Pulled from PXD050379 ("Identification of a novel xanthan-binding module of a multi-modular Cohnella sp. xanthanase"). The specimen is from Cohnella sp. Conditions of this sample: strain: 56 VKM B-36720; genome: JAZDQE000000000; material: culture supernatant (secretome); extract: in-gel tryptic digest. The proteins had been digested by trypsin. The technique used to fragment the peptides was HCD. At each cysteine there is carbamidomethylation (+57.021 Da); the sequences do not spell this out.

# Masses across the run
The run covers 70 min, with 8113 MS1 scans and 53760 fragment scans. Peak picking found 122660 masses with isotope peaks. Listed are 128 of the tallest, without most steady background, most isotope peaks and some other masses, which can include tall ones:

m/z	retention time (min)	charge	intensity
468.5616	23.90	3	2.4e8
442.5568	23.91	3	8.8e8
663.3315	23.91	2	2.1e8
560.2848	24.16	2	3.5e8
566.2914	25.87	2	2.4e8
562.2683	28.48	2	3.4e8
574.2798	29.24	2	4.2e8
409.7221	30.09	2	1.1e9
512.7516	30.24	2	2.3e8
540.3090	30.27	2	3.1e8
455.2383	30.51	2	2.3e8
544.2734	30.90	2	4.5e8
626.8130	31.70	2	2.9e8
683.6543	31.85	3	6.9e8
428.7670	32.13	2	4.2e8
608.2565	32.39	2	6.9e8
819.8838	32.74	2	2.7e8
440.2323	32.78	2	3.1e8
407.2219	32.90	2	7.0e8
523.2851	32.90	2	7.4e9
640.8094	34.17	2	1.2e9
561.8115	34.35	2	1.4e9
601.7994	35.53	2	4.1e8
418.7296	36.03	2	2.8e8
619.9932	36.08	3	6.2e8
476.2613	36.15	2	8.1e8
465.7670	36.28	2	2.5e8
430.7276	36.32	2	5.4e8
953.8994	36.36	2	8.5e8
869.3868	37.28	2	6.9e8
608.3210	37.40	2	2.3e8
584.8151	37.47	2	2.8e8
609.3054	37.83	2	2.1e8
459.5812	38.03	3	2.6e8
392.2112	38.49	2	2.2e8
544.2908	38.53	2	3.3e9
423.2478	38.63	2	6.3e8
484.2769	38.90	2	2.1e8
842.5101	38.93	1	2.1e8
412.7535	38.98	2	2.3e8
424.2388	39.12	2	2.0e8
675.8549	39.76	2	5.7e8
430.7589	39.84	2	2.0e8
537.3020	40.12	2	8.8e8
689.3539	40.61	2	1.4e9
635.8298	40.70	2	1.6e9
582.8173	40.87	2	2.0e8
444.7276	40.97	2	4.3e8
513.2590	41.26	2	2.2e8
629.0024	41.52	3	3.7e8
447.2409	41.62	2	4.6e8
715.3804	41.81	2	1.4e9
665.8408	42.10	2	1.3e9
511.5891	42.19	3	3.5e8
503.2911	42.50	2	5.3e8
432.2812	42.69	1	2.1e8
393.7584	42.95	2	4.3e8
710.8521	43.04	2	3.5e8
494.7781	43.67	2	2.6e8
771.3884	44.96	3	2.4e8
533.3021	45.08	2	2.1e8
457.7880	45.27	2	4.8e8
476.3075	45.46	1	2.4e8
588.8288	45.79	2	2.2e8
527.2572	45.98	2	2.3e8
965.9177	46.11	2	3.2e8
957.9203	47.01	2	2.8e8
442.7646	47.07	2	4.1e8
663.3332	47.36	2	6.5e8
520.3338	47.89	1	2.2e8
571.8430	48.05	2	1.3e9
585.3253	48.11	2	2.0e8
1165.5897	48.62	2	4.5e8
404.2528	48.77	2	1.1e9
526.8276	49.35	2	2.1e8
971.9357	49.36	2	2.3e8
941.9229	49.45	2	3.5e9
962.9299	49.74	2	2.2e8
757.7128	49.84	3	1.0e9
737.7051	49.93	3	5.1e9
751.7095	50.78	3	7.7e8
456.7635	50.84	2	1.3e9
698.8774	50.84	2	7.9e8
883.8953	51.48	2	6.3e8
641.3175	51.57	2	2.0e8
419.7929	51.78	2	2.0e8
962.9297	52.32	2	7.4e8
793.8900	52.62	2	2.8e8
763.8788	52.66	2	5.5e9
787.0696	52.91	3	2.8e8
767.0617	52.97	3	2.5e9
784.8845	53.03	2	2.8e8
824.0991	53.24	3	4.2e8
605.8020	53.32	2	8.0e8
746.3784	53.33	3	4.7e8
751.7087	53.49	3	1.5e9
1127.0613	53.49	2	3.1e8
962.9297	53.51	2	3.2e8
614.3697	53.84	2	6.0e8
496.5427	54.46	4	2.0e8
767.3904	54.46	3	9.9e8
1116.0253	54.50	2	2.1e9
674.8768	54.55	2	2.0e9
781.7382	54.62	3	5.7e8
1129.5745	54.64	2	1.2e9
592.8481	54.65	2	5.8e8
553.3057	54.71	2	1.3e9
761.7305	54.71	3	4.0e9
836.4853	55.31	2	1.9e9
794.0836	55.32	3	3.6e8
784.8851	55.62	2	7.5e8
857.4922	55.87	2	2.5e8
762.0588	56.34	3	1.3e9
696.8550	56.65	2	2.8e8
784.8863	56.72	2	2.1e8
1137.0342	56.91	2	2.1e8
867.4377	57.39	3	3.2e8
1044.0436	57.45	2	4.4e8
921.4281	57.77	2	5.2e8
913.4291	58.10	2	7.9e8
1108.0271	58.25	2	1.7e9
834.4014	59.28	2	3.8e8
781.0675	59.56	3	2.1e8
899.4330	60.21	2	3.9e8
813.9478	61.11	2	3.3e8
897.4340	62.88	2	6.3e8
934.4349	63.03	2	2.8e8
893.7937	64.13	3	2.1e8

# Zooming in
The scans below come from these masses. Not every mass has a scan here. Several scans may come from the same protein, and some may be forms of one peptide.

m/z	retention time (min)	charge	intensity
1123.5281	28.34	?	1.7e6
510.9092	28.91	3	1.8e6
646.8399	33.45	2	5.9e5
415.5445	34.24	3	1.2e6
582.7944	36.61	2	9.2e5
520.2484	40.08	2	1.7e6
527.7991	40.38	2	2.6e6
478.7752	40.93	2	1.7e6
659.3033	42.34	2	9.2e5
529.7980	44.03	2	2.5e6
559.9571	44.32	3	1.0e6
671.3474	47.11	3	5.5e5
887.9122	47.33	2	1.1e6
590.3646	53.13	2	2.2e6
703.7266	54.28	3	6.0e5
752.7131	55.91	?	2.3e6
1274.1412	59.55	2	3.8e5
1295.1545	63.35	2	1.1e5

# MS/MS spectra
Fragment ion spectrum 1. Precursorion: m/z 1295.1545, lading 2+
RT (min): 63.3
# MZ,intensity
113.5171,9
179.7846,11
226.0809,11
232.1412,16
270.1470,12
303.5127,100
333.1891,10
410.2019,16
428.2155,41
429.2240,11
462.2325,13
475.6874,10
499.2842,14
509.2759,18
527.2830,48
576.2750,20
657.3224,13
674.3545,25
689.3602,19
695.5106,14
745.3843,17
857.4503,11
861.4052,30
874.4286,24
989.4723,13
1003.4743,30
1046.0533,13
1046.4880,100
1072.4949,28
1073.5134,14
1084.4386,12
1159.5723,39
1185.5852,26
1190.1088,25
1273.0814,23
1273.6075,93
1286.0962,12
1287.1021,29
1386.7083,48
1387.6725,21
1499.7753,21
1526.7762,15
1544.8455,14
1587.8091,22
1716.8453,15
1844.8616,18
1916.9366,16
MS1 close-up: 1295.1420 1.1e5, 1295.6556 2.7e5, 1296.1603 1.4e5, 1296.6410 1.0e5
Assignment: (ac)-LNTGVFAEESLINLGQGDLNETGR
Chance of being right: 90%
Protein: Flagellar hook-basal body protein (KB449_35430, A0ABT6TTT5, Cohnella hashimotonis)
What each peak is: 232.14 is y2 | 333.19 is y3 | 462.23 is y4 | 576.28 is y5 | 689.36 is y6 | 861.41 is y8 | 989.47 is y9 | 1046.49 is y10 | 1159.57 is y11 | 1273.61 is y12 | 1386.71 is y13 | 1499.78 is y14 | 270.15 is b2 | 428.22 is b4 | 527.28 is b5 | 674.35 is b6 | 745.38 is b7 | 874.43 is b8 | 1003.47 is b9 | 410.20 is b4-H2O | 509.28 is b5-H2O | 657.32 is b6-NH3 | 1072.49 is b10-H2O | 1185.59 is b11-H2O | 1526.78 is b14-NH3

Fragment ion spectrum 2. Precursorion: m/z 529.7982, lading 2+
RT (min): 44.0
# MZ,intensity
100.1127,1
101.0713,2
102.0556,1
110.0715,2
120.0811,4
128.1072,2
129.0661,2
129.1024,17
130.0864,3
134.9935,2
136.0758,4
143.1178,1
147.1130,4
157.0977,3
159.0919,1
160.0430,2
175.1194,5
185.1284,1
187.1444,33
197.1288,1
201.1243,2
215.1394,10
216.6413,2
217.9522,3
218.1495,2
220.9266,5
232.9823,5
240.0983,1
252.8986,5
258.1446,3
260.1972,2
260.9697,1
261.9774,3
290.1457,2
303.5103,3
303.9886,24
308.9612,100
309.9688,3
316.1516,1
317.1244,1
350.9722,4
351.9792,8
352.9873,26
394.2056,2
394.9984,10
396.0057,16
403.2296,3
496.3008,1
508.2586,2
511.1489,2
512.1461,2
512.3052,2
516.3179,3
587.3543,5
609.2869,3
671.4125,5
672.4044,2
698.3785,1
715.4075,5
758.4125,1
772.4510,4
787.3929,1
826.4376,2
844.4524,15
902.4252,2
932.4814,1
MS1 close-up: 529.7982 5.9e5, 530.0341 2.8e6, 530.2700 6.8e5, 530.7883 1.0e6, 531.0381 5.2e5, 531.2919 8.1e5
Assignment: TIEQAIIDR
Chance of being right: 99%
Protein: Glutamate synthase subunit beta (KB449_12025, A0ABT6THD1, Cohnella hashimotonis)
What each peak is: 175.12 is y1 | 290.15 is y2 | 403.23 is y3 | 516.32 is y4 | 587.35 is y5 | 715.41 is y6 | 844.45 is y7 | 215.14 is b2 | 698.38 is y6-NH3 | 826.44 is y7-H2O | 197.13 is b2-H2O | 187.14 is a2 | 101.07 is Q immonium | 102.06 is E immonium

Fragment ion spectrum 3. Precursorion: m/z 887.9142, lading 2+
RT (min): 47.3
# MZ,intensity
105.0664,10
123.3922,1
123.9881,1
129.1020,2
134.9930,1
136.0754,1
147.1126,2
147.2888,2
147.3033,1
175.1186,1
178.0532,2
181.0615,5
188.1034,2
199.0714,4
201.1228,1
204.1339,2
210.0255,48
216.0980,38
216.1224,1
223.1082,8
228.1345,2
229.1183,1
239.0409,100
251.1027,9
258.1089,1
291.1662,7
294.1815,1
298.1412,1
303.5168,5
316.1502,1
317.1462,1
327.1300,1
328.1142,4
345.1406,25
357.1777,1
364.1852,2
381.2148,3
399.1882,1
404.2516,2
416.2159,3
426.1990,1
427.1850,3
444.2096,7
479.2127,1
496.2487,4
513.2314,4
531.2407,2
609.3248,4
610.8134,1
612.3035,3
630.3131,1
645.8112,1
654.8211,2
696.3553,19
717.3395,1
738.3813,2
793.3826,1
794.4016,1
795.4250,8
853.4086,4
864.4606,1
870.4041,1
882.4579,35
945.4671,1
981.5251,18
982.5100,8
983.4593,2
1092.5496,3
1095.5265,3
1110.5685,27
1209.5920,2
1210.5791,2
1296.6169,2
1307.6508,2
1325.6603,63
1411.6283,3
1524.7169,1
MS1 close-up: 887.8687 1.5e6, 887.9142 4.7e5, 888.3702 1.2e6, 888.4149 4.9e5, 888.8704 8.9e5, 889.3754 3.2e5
Assignment: SYLDSNLEDGNYISGK
Chance of being right: 90%
Protein: Glutamate synthase subunit beta (KB449_12025, A0ABT6THD1, Cohnella hashimotonis)
What each peak is: 147.11 is y1 | 204.13 is y2 | 291.17 is y3 | 404.25 is y4 | 738.38 is y7 | 853.41 is y8 | 1095.53 is y10 | 1209.59 is y11 | 1296.62 is y12 | 1411.63 is y13 | 1524.72 is y14 | 251.10 is b2 | 364.19 is b3 | 479.21 is b4 | 793.38 is b7 | 129.10 is y1-H2O | 223.11 is a2 | 136.08 is Y immonium

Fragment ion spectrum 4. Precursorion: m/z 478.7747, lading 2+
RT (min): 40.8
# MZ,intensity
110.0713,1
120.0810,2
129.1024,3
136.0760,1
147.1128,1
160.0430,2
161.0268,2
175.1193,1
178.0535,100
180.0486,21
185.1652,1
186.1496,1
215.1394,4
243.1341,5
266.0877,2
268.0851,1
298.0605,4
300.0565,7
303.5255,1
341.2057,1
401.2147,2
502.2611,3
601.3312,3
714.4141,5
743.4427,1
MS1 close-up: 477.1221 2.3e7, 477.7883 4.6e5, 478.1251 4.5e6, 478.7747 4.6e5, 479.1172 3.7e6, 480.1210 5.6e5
Assignment: LEIVTPER
Chance of being right: 90%
Protein: ATP synthase epsilon chain (atpC, A0ABT6TTS1, Cohnella hashimotonis)
What each peak is: 175.12 is y1 | 401.21 is y3 | 502.26 is y4 | 601.33 is y5 | 714.41 is y6 | 243.13 is b2 | 215.14 is a2

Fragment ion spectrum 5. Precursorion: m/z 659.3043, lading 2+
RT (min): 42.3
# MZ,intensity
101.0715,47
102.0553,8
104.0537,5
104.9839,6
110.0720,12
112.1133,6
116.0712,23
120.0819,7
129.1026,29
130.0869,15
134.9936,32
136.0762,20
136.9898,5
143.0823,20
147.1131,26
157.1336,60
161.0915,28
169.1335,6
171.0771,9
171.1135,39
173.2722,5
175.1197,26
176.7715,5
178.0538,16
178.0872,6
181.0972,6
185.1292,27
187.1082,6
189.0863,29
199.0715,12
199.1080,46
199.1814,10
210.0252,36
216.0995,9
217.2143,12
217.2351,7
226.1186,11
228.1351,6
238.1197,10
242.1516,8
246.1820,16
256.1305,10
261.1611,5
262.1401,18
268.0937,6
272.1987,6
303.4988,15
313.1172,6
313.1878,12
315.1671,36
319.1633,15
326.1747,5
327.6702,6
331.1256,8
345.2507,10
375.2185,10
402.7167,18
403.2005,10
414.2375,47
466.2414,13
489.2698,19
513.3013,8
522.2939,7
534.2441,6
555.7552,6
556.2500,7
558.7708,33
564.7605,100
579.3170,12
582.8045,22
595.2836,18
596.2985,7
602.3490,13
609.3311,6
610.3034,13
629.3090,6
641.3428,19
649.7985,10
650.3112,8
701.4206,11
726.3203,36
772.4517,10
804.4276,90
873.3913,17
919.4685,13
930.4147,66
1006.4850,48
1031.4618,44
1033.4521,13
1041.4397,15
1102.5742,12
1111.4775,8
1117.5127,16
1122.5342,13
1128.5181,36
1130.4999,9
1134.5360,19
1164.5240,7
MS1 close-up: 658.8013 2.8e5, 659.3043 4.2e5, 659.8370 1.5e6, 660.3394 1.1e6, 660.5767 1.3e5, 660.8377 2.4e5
Assignment: STPTGFMEYQR at M+1
Chance of being right: 99%
Protein: Glutamate synthase subunit beta (KB449_12025, A0ABT6THD1, Cohnella hashimotonis)
What each peak is: 175.12 is y1 | 466.24 is y3 | 595.28 is y4 | 726.32 is y5 | 873.39 is y6 | 930.41 is y7 | 1031.46 is y8 | 1128.52 is y9 | 564.76 is y9^2 | 189.09 is b2 | 555.76 is y9-H2O^2 | 556.25 is y9-NH3^2 | 171.08 is b2-H2O | 161.09 is a2 | 649.80 is precursor-H2O^2 | 238.12 is PTG-H2O internal | 256.13 is PTG internal | 403.20 is PTGF internal | 101.07 is Q immonium | 102.06 is E immonium | 104.05 is M immonium | 120.08 is F immonium | 136.08 is Y immonium

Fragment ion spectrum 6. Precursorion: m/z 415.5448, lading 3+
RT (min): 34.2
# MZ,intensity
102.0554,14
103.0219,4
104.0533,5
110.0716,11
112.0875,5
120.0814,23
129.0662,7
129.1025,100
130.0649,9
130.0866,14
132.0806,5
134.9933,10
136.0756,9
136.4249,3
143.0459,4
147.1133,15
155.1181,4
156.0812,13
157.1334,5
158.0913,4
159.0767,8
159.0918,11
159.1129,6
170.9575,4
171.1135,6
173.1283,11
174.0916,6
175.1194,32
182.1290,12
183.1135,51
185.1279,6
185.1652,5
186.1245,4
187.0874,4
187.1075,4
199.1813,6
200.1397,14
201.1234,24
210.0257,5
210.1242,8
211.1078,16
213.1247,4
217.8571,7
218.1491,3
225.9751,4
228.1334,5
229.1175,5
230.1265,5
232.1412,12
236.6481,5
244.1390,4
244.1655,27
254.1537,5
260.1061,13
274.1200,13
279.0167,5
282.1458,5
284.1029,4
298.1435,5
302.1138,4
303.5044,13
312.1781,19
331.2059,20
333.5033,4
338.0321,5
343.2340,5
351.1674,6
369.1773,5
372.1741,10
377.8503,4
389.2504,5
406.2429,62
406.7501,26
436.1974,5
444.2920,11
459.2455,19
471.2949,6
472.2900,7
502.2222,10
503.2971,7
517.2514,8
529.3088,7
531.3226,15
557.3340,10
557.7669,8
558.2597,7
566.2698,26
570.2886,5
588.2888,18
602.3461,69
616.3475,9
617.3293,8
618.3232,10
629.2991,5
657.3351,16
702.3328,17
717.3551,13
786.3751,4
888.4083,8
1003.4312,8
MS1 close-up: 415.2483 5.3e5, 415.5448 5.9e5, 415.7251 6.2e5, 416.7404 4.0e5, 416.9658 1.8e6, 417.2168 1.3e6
Assignment: IKDWNEFHR
Chance of being right: 99%
Protein: Glutamate synthase subunit beta (KB449_12025, A0ABT6THD1, Cohnella hashimotonis)
What each peak is: 175.12 is y1 | 312.18 is y2 | 459.25 is y3 | 230.13 is y3^2 | 588.29 is y4 | 702.33 is y5 | 888.41 is y6 | 1003.43 is y7 | 502.22 is y7^2 | 566.27 is y8^2 | 377.85 is y8^3 | 657.34 is b5 | 786.38 is b6 | 158.09 is y1-NH3 | 436.20 is y6-NH3^2 | 102.06 is E immonium | 110.07 is H immonium | 112.09 is R-NH3 immonium | 120.08 is F immonium | 159.09 is W immonium

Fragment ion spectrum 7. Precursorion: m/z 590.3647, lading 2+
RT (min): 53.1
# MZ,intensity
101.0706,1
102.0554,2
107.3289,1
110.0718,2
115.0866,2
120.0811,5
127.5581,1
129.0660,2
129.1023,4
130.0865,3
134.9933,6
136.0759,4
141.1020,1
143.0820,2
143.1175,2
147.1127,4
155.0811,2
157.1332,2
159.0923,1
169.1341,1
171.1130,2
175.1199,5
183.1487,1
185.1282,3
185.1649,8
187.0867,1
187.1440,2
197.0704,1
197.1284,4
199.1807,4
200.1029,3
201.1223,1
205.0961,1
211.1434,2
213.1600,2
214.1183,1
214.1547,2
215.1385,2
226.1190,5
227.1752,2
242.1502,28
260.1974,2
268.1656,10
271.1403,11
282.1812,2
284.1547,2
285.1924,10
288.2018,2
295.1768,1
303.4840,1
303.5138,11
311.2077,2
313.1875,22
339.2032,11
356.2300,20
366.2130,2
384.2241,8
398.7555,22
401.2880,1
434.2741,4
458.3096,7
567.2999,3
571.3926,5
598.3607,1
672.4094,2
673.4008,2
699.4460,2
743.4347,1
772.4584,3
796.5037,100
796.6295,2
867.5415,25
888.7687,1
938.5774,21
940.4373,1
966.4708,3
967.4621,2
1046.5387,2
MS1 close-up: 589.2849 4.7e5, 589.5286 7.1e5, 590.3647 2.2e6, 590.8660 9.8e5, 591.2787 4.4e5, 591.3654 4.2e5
Assignment: AGLAAPQIGILR
Chance of being right: 99%
Protein: Peptide deformylase (def, A0ABT6TLH8, Cohnella hashimotonis)
What each peak is: 175.12 is y1 | 288.20 is y2 | 401.29 is y3 | 458.31 is y4 | 571.39 is y5 | 699.45 is y6 | 796.50 is y7 | 398.76 is y7^2 | 867.54 is y8 | 434.27 is y8^2 | 938.58 is y9 | 129.07 is b2 | 242.15 is b3 | 313.19 is b4 | 384.22 is b5 | 295.18 is b4-H2O | 366.21 is b5-H2O | 101.07 is a2 | 214.15 is a3 | 285.19 is a4 | 356.23 is a5 | 115.09 is AA-CO internal | 143.08 is AA internal | 143.12 is GL-CO internal | 157.13 is LA-CO internal | 171.11 is GL internal | 185.13 is LA internal | 199.18 is IL-CO internal | 226.12 is PQ internal | 227.18 is IL internal | 339.20 is PQI internal

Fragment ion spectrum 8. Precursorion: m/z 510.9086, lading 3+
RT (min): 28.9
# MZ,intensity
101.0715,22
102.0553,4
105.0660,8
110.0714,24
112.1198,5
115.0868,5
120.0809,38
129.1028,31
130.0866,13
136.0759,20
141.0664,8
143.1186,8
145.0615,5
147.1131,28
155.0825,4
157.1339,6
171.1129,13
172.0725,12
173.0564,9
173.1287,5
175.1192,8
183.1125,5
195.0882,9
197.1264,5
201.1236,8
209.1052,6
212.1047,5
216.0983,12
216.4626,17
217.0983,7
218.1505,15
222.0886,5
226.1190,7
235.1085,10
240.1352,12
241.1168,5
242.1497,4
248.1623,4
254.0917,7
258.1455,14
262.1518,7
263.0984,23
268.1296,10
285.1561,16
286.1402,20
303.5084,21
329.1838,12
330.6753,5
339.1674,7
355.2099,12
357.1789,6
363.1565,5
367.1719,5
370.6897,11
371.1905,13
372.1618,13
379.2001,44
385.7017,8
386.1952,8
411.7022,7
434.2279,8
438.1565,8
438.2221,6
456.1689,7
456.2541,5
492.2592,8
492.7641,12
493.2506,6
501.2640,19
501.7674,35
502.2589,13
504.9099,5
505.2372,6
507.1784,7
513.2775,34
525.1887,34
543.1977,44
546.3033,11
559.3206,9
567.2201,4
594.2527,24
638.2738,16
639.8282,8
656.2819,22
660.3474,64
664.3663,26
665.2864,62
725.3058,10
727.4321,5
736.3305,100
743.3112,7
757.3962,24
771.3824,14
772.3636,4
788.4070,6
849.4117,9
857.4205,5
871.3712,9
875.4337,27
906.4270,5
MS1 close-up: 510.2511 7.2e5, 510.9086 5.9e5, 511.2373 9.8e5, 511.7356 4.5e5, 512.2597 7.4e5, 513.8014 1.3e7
Assignment: HGCSSITQFGTHAK
Chance of being right: 99%
Protein: a variant or close relative of Glutamate synthase subunit beta (KB449_12025, A0ABT6THD1, Cohnella hashimotonis)
What each peak is: 147.11 is y1 | 218.15 is y2 | 355.21 is y3 | 456.25 is y4 | 513.28 is y5 | 660.35 is y6 | 330.68 is y6^2 | 788.41 is y7 | 501.77 is y9^2 | 195.09 is b2 | 743.31 is b7 | 372.16 is b7^2 | 871.37 is b8 | 129.10 is y1-H2O | 130.09 is y1-NH3 | 201.12 is y2-NH3 | 771.38 is y7-NH3 | 385.70 is y7-H2O^2 | 386.20 is y7-NH3^2 | 492.76 is y9-H2O^2 | 725.31 is b7-H2O | 363.16 is b7-H2O^2 | 504.91 is precursor-H2O^3 | 505.24 is precursor-NH3^3 | 367.17 is GTHA internal | 101.07 is Q immonium | 110.07 is H immonium | 120.08 is F immonium

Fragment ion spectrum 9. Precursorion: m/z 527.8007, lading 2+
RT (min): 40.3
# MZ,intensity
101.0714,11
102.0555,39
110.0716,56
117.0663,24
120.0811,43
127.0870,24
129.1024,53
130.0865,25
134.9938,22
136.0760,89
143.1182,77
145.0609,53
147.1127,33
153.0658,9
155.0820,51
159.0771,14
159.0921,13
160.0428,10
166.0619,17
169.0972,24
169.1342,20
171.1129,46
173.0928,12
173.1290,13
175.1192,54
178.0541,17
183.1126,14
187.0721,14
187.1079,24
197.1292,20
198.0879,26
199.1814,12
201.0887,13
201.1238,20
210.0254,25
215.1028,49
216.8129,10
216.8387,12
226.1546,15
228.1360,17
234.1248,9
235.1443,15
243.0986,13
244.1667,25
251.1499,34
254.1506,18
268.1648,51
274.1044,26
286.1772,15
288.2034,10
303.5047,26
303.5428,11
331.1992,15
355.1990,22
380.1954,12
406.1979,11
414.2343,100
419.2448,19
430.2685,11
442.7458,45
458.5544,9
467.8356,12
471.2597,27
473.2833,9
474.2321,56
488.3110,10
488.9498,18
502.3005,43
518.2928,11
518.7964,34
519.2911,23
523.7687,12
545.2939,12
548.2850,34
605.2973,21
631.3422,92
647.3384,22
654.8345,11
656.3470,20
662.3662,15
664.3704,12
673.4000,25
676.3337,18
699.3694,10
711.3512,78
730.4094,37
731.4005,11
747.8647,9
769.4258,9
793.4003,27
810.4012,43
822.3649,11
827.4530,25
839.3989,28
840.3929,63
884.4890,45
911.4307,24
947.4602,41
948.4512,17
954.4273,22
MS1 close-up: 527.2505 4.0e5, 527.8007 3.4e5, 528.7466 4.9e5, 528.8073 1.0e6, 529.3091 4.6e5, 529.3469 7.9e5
Assignment: GLGPVEGANLK
Chance of being right: 99%
Protein: Glutamate synthase subunit beta (KB449_12025, A0ABT6THD1, Cohnella hashimotonis)
What each peak is: 147.11 is y1 | 502.30 is y5 | 631.34 is y6 | 730.41 is y7 | 414.23 is y8^2 | 884.49 is y9 | 442.75 is y9^2 | 171.11 is b2 | 228.14 is b3 | 129.10 is y1-H2O | 130.09 is y1-NH3 | 143.12 is a2 | 518.80 is precursor-H2O^2 | 519.29 is precursor-NH3^2 | 254.15 is GPV internal | 268.16 is LGP internal | 102.06 is E immonium
Looks chimeric with: VDYMDVSPK, charge 2, m/z 527.25; its peaks: 215.10 is b2 | 244.17 is y2 | 331.20 is y3 | 430.27 is y4 | 545.29 is y5 | 676.33 is y6 | 839.40 is y7 | 954.43 is y8

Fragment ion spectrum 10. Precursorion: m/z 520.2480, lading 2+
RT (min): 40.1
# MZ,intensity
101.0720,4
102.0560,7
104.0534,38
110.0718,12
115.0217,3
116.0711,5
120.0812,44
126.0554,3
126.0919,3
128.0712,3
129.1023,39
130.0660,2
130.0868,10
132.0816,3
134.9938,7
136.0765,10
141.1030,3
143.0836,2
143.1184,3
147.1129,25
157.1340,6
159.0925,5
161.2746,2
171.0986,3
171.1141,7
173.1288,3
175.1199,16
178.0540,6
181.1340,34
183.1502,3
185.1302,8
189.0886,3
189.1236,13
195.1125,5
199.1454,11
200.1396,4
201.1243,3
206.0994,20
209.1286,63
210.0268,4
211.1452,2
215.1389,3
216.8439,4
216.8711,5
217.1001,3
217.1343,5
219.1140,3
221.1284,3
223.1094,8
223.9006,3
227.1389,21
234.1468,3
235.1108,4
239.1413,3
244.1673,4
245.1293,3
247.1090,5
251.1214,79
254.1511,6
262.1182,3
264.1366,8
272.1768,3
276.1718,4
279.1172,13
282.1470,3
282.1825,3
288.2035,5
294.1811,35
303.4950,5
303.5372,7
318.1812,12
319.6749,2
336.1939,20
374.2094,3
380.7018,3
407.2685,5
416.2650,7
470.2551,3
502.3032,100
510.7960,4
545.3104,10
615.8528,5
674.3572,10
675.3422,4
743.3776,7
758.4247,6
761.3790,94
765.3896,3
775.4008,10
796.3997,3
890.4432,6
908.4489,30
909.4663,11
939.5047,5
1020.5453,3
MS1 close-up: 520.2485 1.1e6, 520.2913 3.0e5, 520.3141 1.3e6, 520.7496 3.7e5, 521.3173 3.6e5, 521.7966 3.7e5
Assignment: MFSEEQLR
Chance of being right: 99%
Protein: Glutamate synthase subunit beta (KB449_12025, A0ABT6THD1, Cohnella hashimotonis)
What each peak is: 175.12 is y1 | 288.20 is y2 | 416.27 is y3 | 545.31 is y4 | 674.36 is y5 | 761.38 is y6 | 908.45 is y7 | 279.12 is b2 | 743.38 is y6-H2O | 890.44 is y7-H2O | 251.12 is a2 | 101.07 is Q immonium | 102.06 is E immonium | 104.05 is M immonium | 120.08 is F immonium

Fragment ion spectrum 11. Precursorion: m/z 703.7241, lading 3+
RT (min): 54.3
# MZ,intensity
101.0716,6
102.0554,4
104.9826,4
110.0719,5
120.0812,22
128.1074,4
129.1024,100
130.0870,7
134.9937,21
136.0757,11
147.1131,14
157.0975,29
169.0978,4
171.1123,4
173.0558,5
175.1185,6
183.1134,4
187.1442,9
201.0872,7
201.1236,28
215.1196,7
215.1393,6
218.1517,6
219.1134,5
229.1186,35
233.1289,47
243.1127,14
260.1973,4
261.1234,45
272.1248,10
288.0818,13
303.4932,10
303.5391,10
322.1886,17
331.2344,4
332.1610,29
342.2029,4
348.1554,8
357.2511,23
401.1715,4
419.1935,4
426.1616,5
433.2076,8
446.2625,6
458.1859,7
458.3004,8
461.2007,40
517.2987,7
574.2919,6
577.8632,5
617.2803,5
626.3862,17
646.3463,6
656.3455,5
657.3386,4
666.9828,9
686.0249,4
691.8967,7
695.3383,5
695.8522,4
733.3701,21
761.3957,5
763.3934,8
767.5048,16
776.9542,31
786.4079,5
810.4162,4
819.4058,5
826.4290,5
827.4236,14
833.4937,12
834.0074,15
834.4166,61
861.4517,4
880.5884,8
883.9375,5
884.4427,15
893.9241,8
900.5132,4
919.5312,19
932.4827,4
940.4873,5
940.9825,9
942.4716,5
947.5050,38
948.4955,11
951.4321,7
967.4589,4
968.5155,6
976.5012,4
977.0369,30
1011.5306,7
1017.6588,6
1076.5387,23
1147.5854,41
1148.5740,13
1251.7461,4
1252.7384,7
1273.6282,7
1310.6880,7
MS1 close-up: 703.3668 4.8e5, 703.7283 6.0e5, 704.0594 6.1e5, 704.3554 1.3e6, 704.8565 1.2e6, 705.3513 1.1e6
Assignment: GVDGDLGIMPHHIPLVTPLK
Chance of being right: 99%
Protein: ATP synthase epsilon chain (atpC, A0ABT6TTS1, Cohnella hashimotonis)
What each peak is: 147.11 is y1 | 260.20 is y2 | 357.25 is y3 | 458.30 is y4 | 767.50 is y7 | 880.59 is y8 | 1017.66 is y9 | 577.86 is y10^2 | 1251.75 is y11 | 626.39 is y11^2 | 691.90 is y12^2 | 776.95 is y14^2 | 833.49 is y15^2 | 919.53 is y17^2 | 977.04 is y18^2 | 157.10 is b2 | 272.12 is b3 | 826.43 is b16^2 | 130.09 is y1-NH3 | 968.52 is y18-NH3^2 | 426.16 is b5-H2O | 129.10 is a2 | 288.08 is DGD internal | 110.07 is H immonium

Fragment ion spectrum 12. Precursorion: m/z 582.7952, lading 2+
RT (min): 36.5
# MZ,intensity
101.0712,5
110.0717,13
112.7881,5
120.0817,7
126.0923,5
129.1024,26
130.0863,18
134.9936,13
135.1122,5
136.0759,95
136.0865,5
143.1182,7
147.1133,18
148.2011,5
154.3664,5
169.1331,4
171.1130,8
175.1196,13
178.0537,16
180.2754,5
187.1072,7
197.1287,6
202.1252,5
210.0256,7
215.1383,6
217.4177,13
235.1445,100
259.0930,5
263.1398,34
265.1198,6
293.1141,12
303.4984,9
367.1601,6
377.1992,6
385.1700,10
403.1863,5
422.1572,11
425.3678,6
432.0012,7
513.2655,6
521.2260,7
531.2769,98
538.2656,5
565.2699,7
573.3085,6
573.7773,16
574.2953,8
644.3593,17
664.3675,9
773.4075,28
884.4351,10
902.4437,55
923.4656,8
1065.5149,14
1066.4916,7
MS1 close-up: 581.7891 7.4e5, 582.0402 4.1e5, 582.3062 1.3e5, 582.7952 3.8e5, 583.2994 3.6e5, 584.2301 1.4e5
Assignment: VYEEIPGTEK
Chance of being right: 99%
Protein: Glutamate synthase subunit beta (KB449_12025, A0ABT6THD1, Cohnella hashimotonis)
What each peak is: 147.11 is y1 | 377.20 is y3 | 531.28 is y5 | 644.36 is y6 | 773.41 is y7 | 902.44 is y8 | 1065.51 is y9 | 263.14 is b2 | 521.23 is b4 | 129.10 is y1-H2O | 130.09 is y1-NH3 | 513.27 is y5-H2O | 884.44 is y8-H2O | 235.14 is a2 | 259.09 is EE internal | 265.12 is YE-CO internal | 293.11 is YE internal | 385.17 is PGTE internal | 422.16 is YEE internal | 136.08 is Y immonium

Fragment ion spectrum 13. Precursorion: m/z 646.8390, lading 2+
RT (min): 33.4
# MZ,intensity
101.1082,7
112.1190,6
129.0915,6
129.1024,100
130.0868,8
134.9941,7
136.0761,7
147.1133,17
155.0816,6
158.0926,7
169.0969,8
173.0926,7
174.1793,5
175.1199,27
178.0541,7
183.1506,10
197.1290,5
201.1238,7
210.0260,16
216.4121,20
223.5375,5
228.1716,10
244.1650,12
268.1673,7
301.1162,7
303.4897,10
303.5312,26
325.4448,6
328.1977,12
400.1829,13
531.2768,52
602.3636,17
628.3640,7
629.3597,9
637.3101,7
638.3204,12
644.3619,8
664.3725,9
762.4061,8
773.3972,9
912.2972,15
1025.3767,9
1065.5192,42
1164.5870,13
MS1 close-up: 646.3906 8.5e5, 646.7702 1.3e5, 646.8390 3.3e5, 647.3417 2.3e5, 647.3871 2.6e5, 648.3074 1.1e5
Compared with scan 12, this peptide measures about 128.09 Da heavier. The peaks in common include that scan's y1, y5, y6, y7 and y9.
Assignment: KVYEEIPGTEK
Chance of being right: 99%
Protein: Glutamate synthase subunit beta (KB449_12025, A0ABT6THD1, Cohnella hashimotonis)
What each peak is: 147.11 is y1 | 531.28 is y5 | 644.36 is y6 | 773.40 is y7 | 1065.52 is y9 | 1164.59 is y10 | 228.17 is b2 | 762.41 is b6 | 129.10 is y1-H2O | 130.09 is y1-NH3 | 101.11 is a1 | 638.32 is precursor-NH3^2 | 268.17 is IPG internal | 136.08 is Y immonium

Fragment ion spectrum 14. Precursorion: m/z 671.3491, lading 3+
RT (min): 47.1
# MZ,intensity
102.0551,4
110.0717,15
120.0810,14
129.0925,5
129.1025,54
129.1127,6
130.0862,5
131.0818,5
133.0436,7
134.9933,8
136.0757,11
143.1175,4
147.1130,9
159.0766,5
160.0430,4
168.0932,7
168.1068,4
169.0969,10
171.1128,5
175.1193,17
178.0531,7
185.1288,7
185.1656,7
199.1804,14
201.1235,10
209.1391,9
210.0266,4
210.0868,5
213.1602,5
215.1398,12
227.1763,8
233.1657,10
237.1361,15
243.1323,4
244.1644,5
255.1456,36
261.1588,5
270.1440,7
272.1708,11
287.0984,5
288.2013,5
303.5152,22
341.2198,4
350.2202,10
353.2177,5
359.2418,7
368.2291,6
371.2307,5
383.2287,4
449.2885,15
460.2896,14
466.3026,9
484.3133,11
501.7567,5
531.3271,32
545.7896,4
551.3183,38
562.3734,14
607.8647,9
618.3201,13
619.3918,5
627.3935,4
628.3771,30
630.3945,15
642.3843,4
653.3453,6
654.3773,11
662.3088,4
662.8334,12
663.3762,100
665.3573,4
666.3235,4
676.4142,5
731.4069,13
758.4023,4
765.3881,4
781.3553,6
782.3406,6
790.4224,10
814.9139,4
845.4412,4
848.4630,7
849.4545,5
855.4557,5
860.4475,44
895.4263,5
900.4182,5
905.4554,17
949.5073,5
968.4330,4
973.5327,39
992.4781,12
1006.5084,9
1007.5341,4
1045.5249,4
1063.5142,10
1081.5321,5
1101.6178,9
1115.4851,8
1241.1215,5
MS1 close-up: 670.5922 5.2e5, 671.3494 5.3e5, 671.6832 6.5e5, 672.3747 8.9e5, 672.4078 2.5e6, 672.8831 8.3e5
Assignment: HVIVIGGGDTGTDCVATALR
Chance of being right: 99%
Protein: Glutamate synthase subunit beta (KB449_12025, A0ABT6THD1, Cohnella hashimotonis)
What each peak is: 175.12 is y1 | 288.20 is y2 | 359.24 is y3 | 460.29 is y4 | 531.33 is y5 | 630.39 is y6 | 790.42 is y7 | 905.46 is y8 | 1006.51 is y9 | 1063.51 is y10 | 237.14 is b2 | 350.22 is b3 | 449.29 is b4 | 562.37 is b5 | 619.39 is b6 | 676.41 is b7 | 848.46 is b9 | 949.51 is b10 | 1045.52 is y10-H2O | 209.14 is a2 | 287.10 is GGGD internal | 110.07 is H immonium | 129.11 is R immonium | 133.04 is C(cam) immonium

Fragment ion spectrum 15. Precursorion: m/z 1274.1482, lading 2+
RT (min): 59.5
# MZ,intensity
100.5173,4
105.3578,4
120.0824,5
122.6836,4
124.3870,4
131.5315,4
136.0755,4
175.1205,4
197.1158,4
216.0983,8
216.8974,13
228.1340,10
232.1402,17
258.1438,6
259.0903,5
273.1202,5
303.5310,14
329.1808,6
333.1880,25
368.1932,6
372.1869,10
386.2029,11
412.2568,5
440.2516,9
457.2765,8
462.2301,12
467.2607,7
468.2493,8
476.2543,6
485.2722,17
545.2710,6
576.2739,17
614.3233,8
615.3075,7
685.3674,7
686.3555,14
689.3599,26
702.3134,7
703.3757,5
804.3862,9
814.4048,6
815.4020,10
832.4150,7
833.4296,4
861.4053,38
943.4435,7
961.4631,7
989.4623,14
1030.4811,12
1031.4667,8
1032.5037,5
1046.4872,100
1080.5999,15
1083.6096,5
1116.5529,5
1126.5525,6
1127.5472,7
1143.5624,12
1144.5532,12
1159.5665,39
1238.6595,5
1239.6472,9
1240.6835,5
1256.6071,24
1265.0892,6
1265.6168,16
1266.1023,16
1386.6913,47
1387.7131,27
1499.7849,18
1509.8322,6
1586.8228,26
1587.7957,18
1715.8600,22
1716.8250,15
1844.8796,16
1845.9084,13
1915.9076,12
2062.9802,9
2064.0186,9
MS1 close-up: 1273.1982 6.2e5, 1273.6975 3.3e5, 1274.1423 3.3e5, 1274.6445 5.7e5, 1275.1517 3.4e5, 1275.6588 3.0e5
Compared with scan 1, the neutral mass is about 42.01 Da lighter. Shared peaks include that scan's y5, y6, y8, y9, y10, y11, y13 and y14. Moved by the same mass: that scan's b2 to 228.13, b4 to 386.20, b5 to 485.27, b7 to 703.38, b8 to 832.42.
Assignment: LNTGVFAEESLINLGQGDLNETGR
Chance of being right: 90%
Protein: Flagellar hook-basal body protein (KB449_35430, A0ABT6TTT5, Cohnella hashimotonis)
What each peak is: 175.12 is y1 | 232.14 is y2 | 333.19 is y3 | 462.23 is y4 | 576.27 is y5 | 689.36 is y6 | 804.39 is y7 | 861.41 is y8 | 989.46 is y9 | 1046.49 is y10 | 1159.57 is y11 | 1386.69 is y13 | 1499.78 is y14 | 1586.82 is y15 | 1715.86 is y16 | 1844.88 is y17 | 1915.91 is y18 | 2062.98 is y19 | 228.13 is b2 | 329.18 is b3 | 386.20 is b4 | 485.27 is b5 | 703.38 is b7 | 832.42 is b8 | 961.46 is b9 | 368.19 is b4-H2O | 467.26 is b5-H2O | 468.25 is b5-NH3 | 614.32 is b6-H2O | 615.31 is b6-NH3 | 685.37 is b7-H2O | 686.36 is b7-NH3 | 814.40 is b8-H2O | 815.40 is b8-NH3 | 943.44 is b9-H2O | 1030.48 is b10-H2O | 1031.47 is b10-NH3 | 1143.56 is b11-H2O | 1144.55 is b11-NH3 | 457.28 is a5 | 1265.62 is precursor-NH3^2 | 216.10 is NT internal | 258.14 is TGV internal | 259.09 is EE internal | 273.12 is NTG internal | 372.19 is NTGV internal | 120.08 is F immonium

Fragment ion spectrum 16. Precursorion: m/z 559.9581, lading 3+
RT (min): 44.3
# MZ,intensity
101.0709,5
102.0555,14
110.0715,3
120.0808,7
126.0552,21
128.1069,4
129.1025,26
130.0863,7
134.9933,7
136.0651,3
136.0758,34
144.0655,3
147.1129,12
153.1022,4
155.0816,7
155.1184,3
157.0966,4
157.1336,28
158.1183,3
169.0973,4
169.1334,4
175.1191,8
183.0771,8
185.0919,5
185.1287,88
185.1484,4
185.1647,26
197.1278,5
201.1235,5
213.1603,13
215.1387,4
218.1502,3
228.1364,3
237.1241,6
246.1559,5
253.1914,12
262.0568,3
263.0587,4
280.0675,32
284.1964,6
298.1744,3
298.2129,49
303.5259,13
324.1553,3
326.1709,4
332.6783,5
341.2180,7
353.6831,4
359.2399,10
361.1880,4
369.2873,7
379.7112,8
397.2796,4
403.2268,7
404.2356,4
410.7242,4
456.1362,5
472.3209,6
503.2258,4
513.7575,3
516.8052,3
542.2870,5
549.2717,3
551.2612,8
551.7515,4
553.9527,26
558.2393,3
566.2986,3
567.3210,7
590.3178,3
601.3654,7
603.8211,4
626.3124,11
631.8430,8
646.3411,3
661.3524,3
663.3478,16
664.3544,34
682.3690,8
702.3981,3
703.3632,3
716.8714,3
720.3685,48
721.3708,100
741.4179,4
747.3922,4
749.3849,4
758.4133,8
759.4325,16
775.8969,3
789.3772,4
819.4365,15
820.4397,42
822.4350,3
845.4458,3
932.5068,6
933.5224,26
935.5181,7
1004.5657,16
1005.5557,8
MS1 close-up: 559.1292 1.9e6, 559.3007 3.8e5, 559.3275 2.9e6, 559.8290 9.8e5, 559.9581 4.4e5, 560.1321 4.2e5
Assignment: QGETETIRAEGFLAR
Chance of being right: 90%
Protein: Peptide deformylase (def, A0ABT6TLH8, Cohnella hashimotonis)
What each peak is: 175.12 is y1 | 246.16 is y2 | 359.24 is y3 | 516.81 is y9^2 | 567.32 is y10^2 | 631.84 is y11^2 | 682.37 is y12^2 | 101.07 is a1 | 553.95 is precursor-H2O^3 | 102.06 is E immonium | 120.08 is F immonium
Looks chimeric with: IALVGPYGQAK, charge 2, m/z 558.83; its peaks: 147.11 is y1 | 185.13 is b2 | 218.15 is y2 | 298.21 is b3 | 397.28 is b4 | 403.23 is y4 | 663.35 is y6 | 720.37 is y7 | 819.44 is y8

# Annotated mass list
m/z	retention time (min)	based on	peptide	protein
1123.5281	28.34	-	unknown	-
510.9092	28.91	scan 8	HGCSSITQFGTHAK	a variant or close relative of Glutamate synthase subunit beta (A0ABT6THD1)
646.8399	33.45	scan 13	KVYEEIPGTEK	Glutamate synthase subunit beta (A0ABT6THD1)
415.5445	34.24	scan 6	IKDWNEFHR	Glutamate synthase subunit beta (A0ABT6THD1)
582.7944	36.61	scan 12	VYEEIPGTEK	Glutamate synthase subunit beta (A0ABT6THD1)
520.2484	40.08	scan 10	MFSEEQLR	Glutamate synthase subunit beta (A0ABT6THD1)
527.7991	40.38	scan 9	GLGPVEGANLK	Glutamate synthase subunit beta (A0ABT6THD1)
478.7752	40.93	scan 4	LEIVTPER	atpC
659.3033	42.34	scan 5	STPTGFMEYQR at M+1	Glutamate synthase subunit beta (A0ABT6THD1)
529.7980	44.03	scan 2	TIEQAIIDR	Glutamate synthase subunit beta (A0ABT6THD1)
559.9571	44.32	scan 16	QGETETIRAEGFLAR	def
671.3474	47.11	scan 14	HVIVIGGGDTGTDCVATALR	Glutamate synthase subunit beta (A0ABT6THD1)
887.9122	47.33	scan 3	SYLDSNLEDGNYISGK	Glutamate synthase subunit beta (A0ABT6THD1)
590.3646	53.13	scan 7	AGLAAPQIGILR	def
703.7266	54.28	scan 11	GVDGDLGIMPHHIPLVTPLK	atpC
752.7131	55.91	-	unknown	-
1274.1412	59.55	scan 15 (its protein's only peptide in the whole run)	LNTGVFAEESLINLGQGDLNETGR	Flagellar hook-basal body protein (A0ABT6TTT5) (rests on one peptide)
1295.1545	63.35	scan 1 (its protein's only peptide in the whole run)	(ac)-LNTGVFAEESLINLGQGDLNETGR	Flagellar hook-basal body protein (A0ABT6TTT5) (rests on one peptide)

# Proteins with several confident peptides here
- Scans 2, 3, 5, 6, 8, 9, 10, 12, 13 and 14: 10 peptides of Glutamate synthase subunit beta (KB449_12025, A0ABT6THD1, Cohnella hashimotonis) or of its close relatives.
- Scans 4 and 11: 2 peptides of ATP synthase epsilon chain (atpC, A0ABT6TTS1, Cohnella hashimotonis). These scans cover residues 6-13 and 27-46 of its 133 residues.
- Scans 7 and 16: 2 peptides of Peptide deformylase (def, A0ABT6TLH8, Cohnella hashimotonis). These scans cover residues 46-57 and 113-127 of its 175 residues.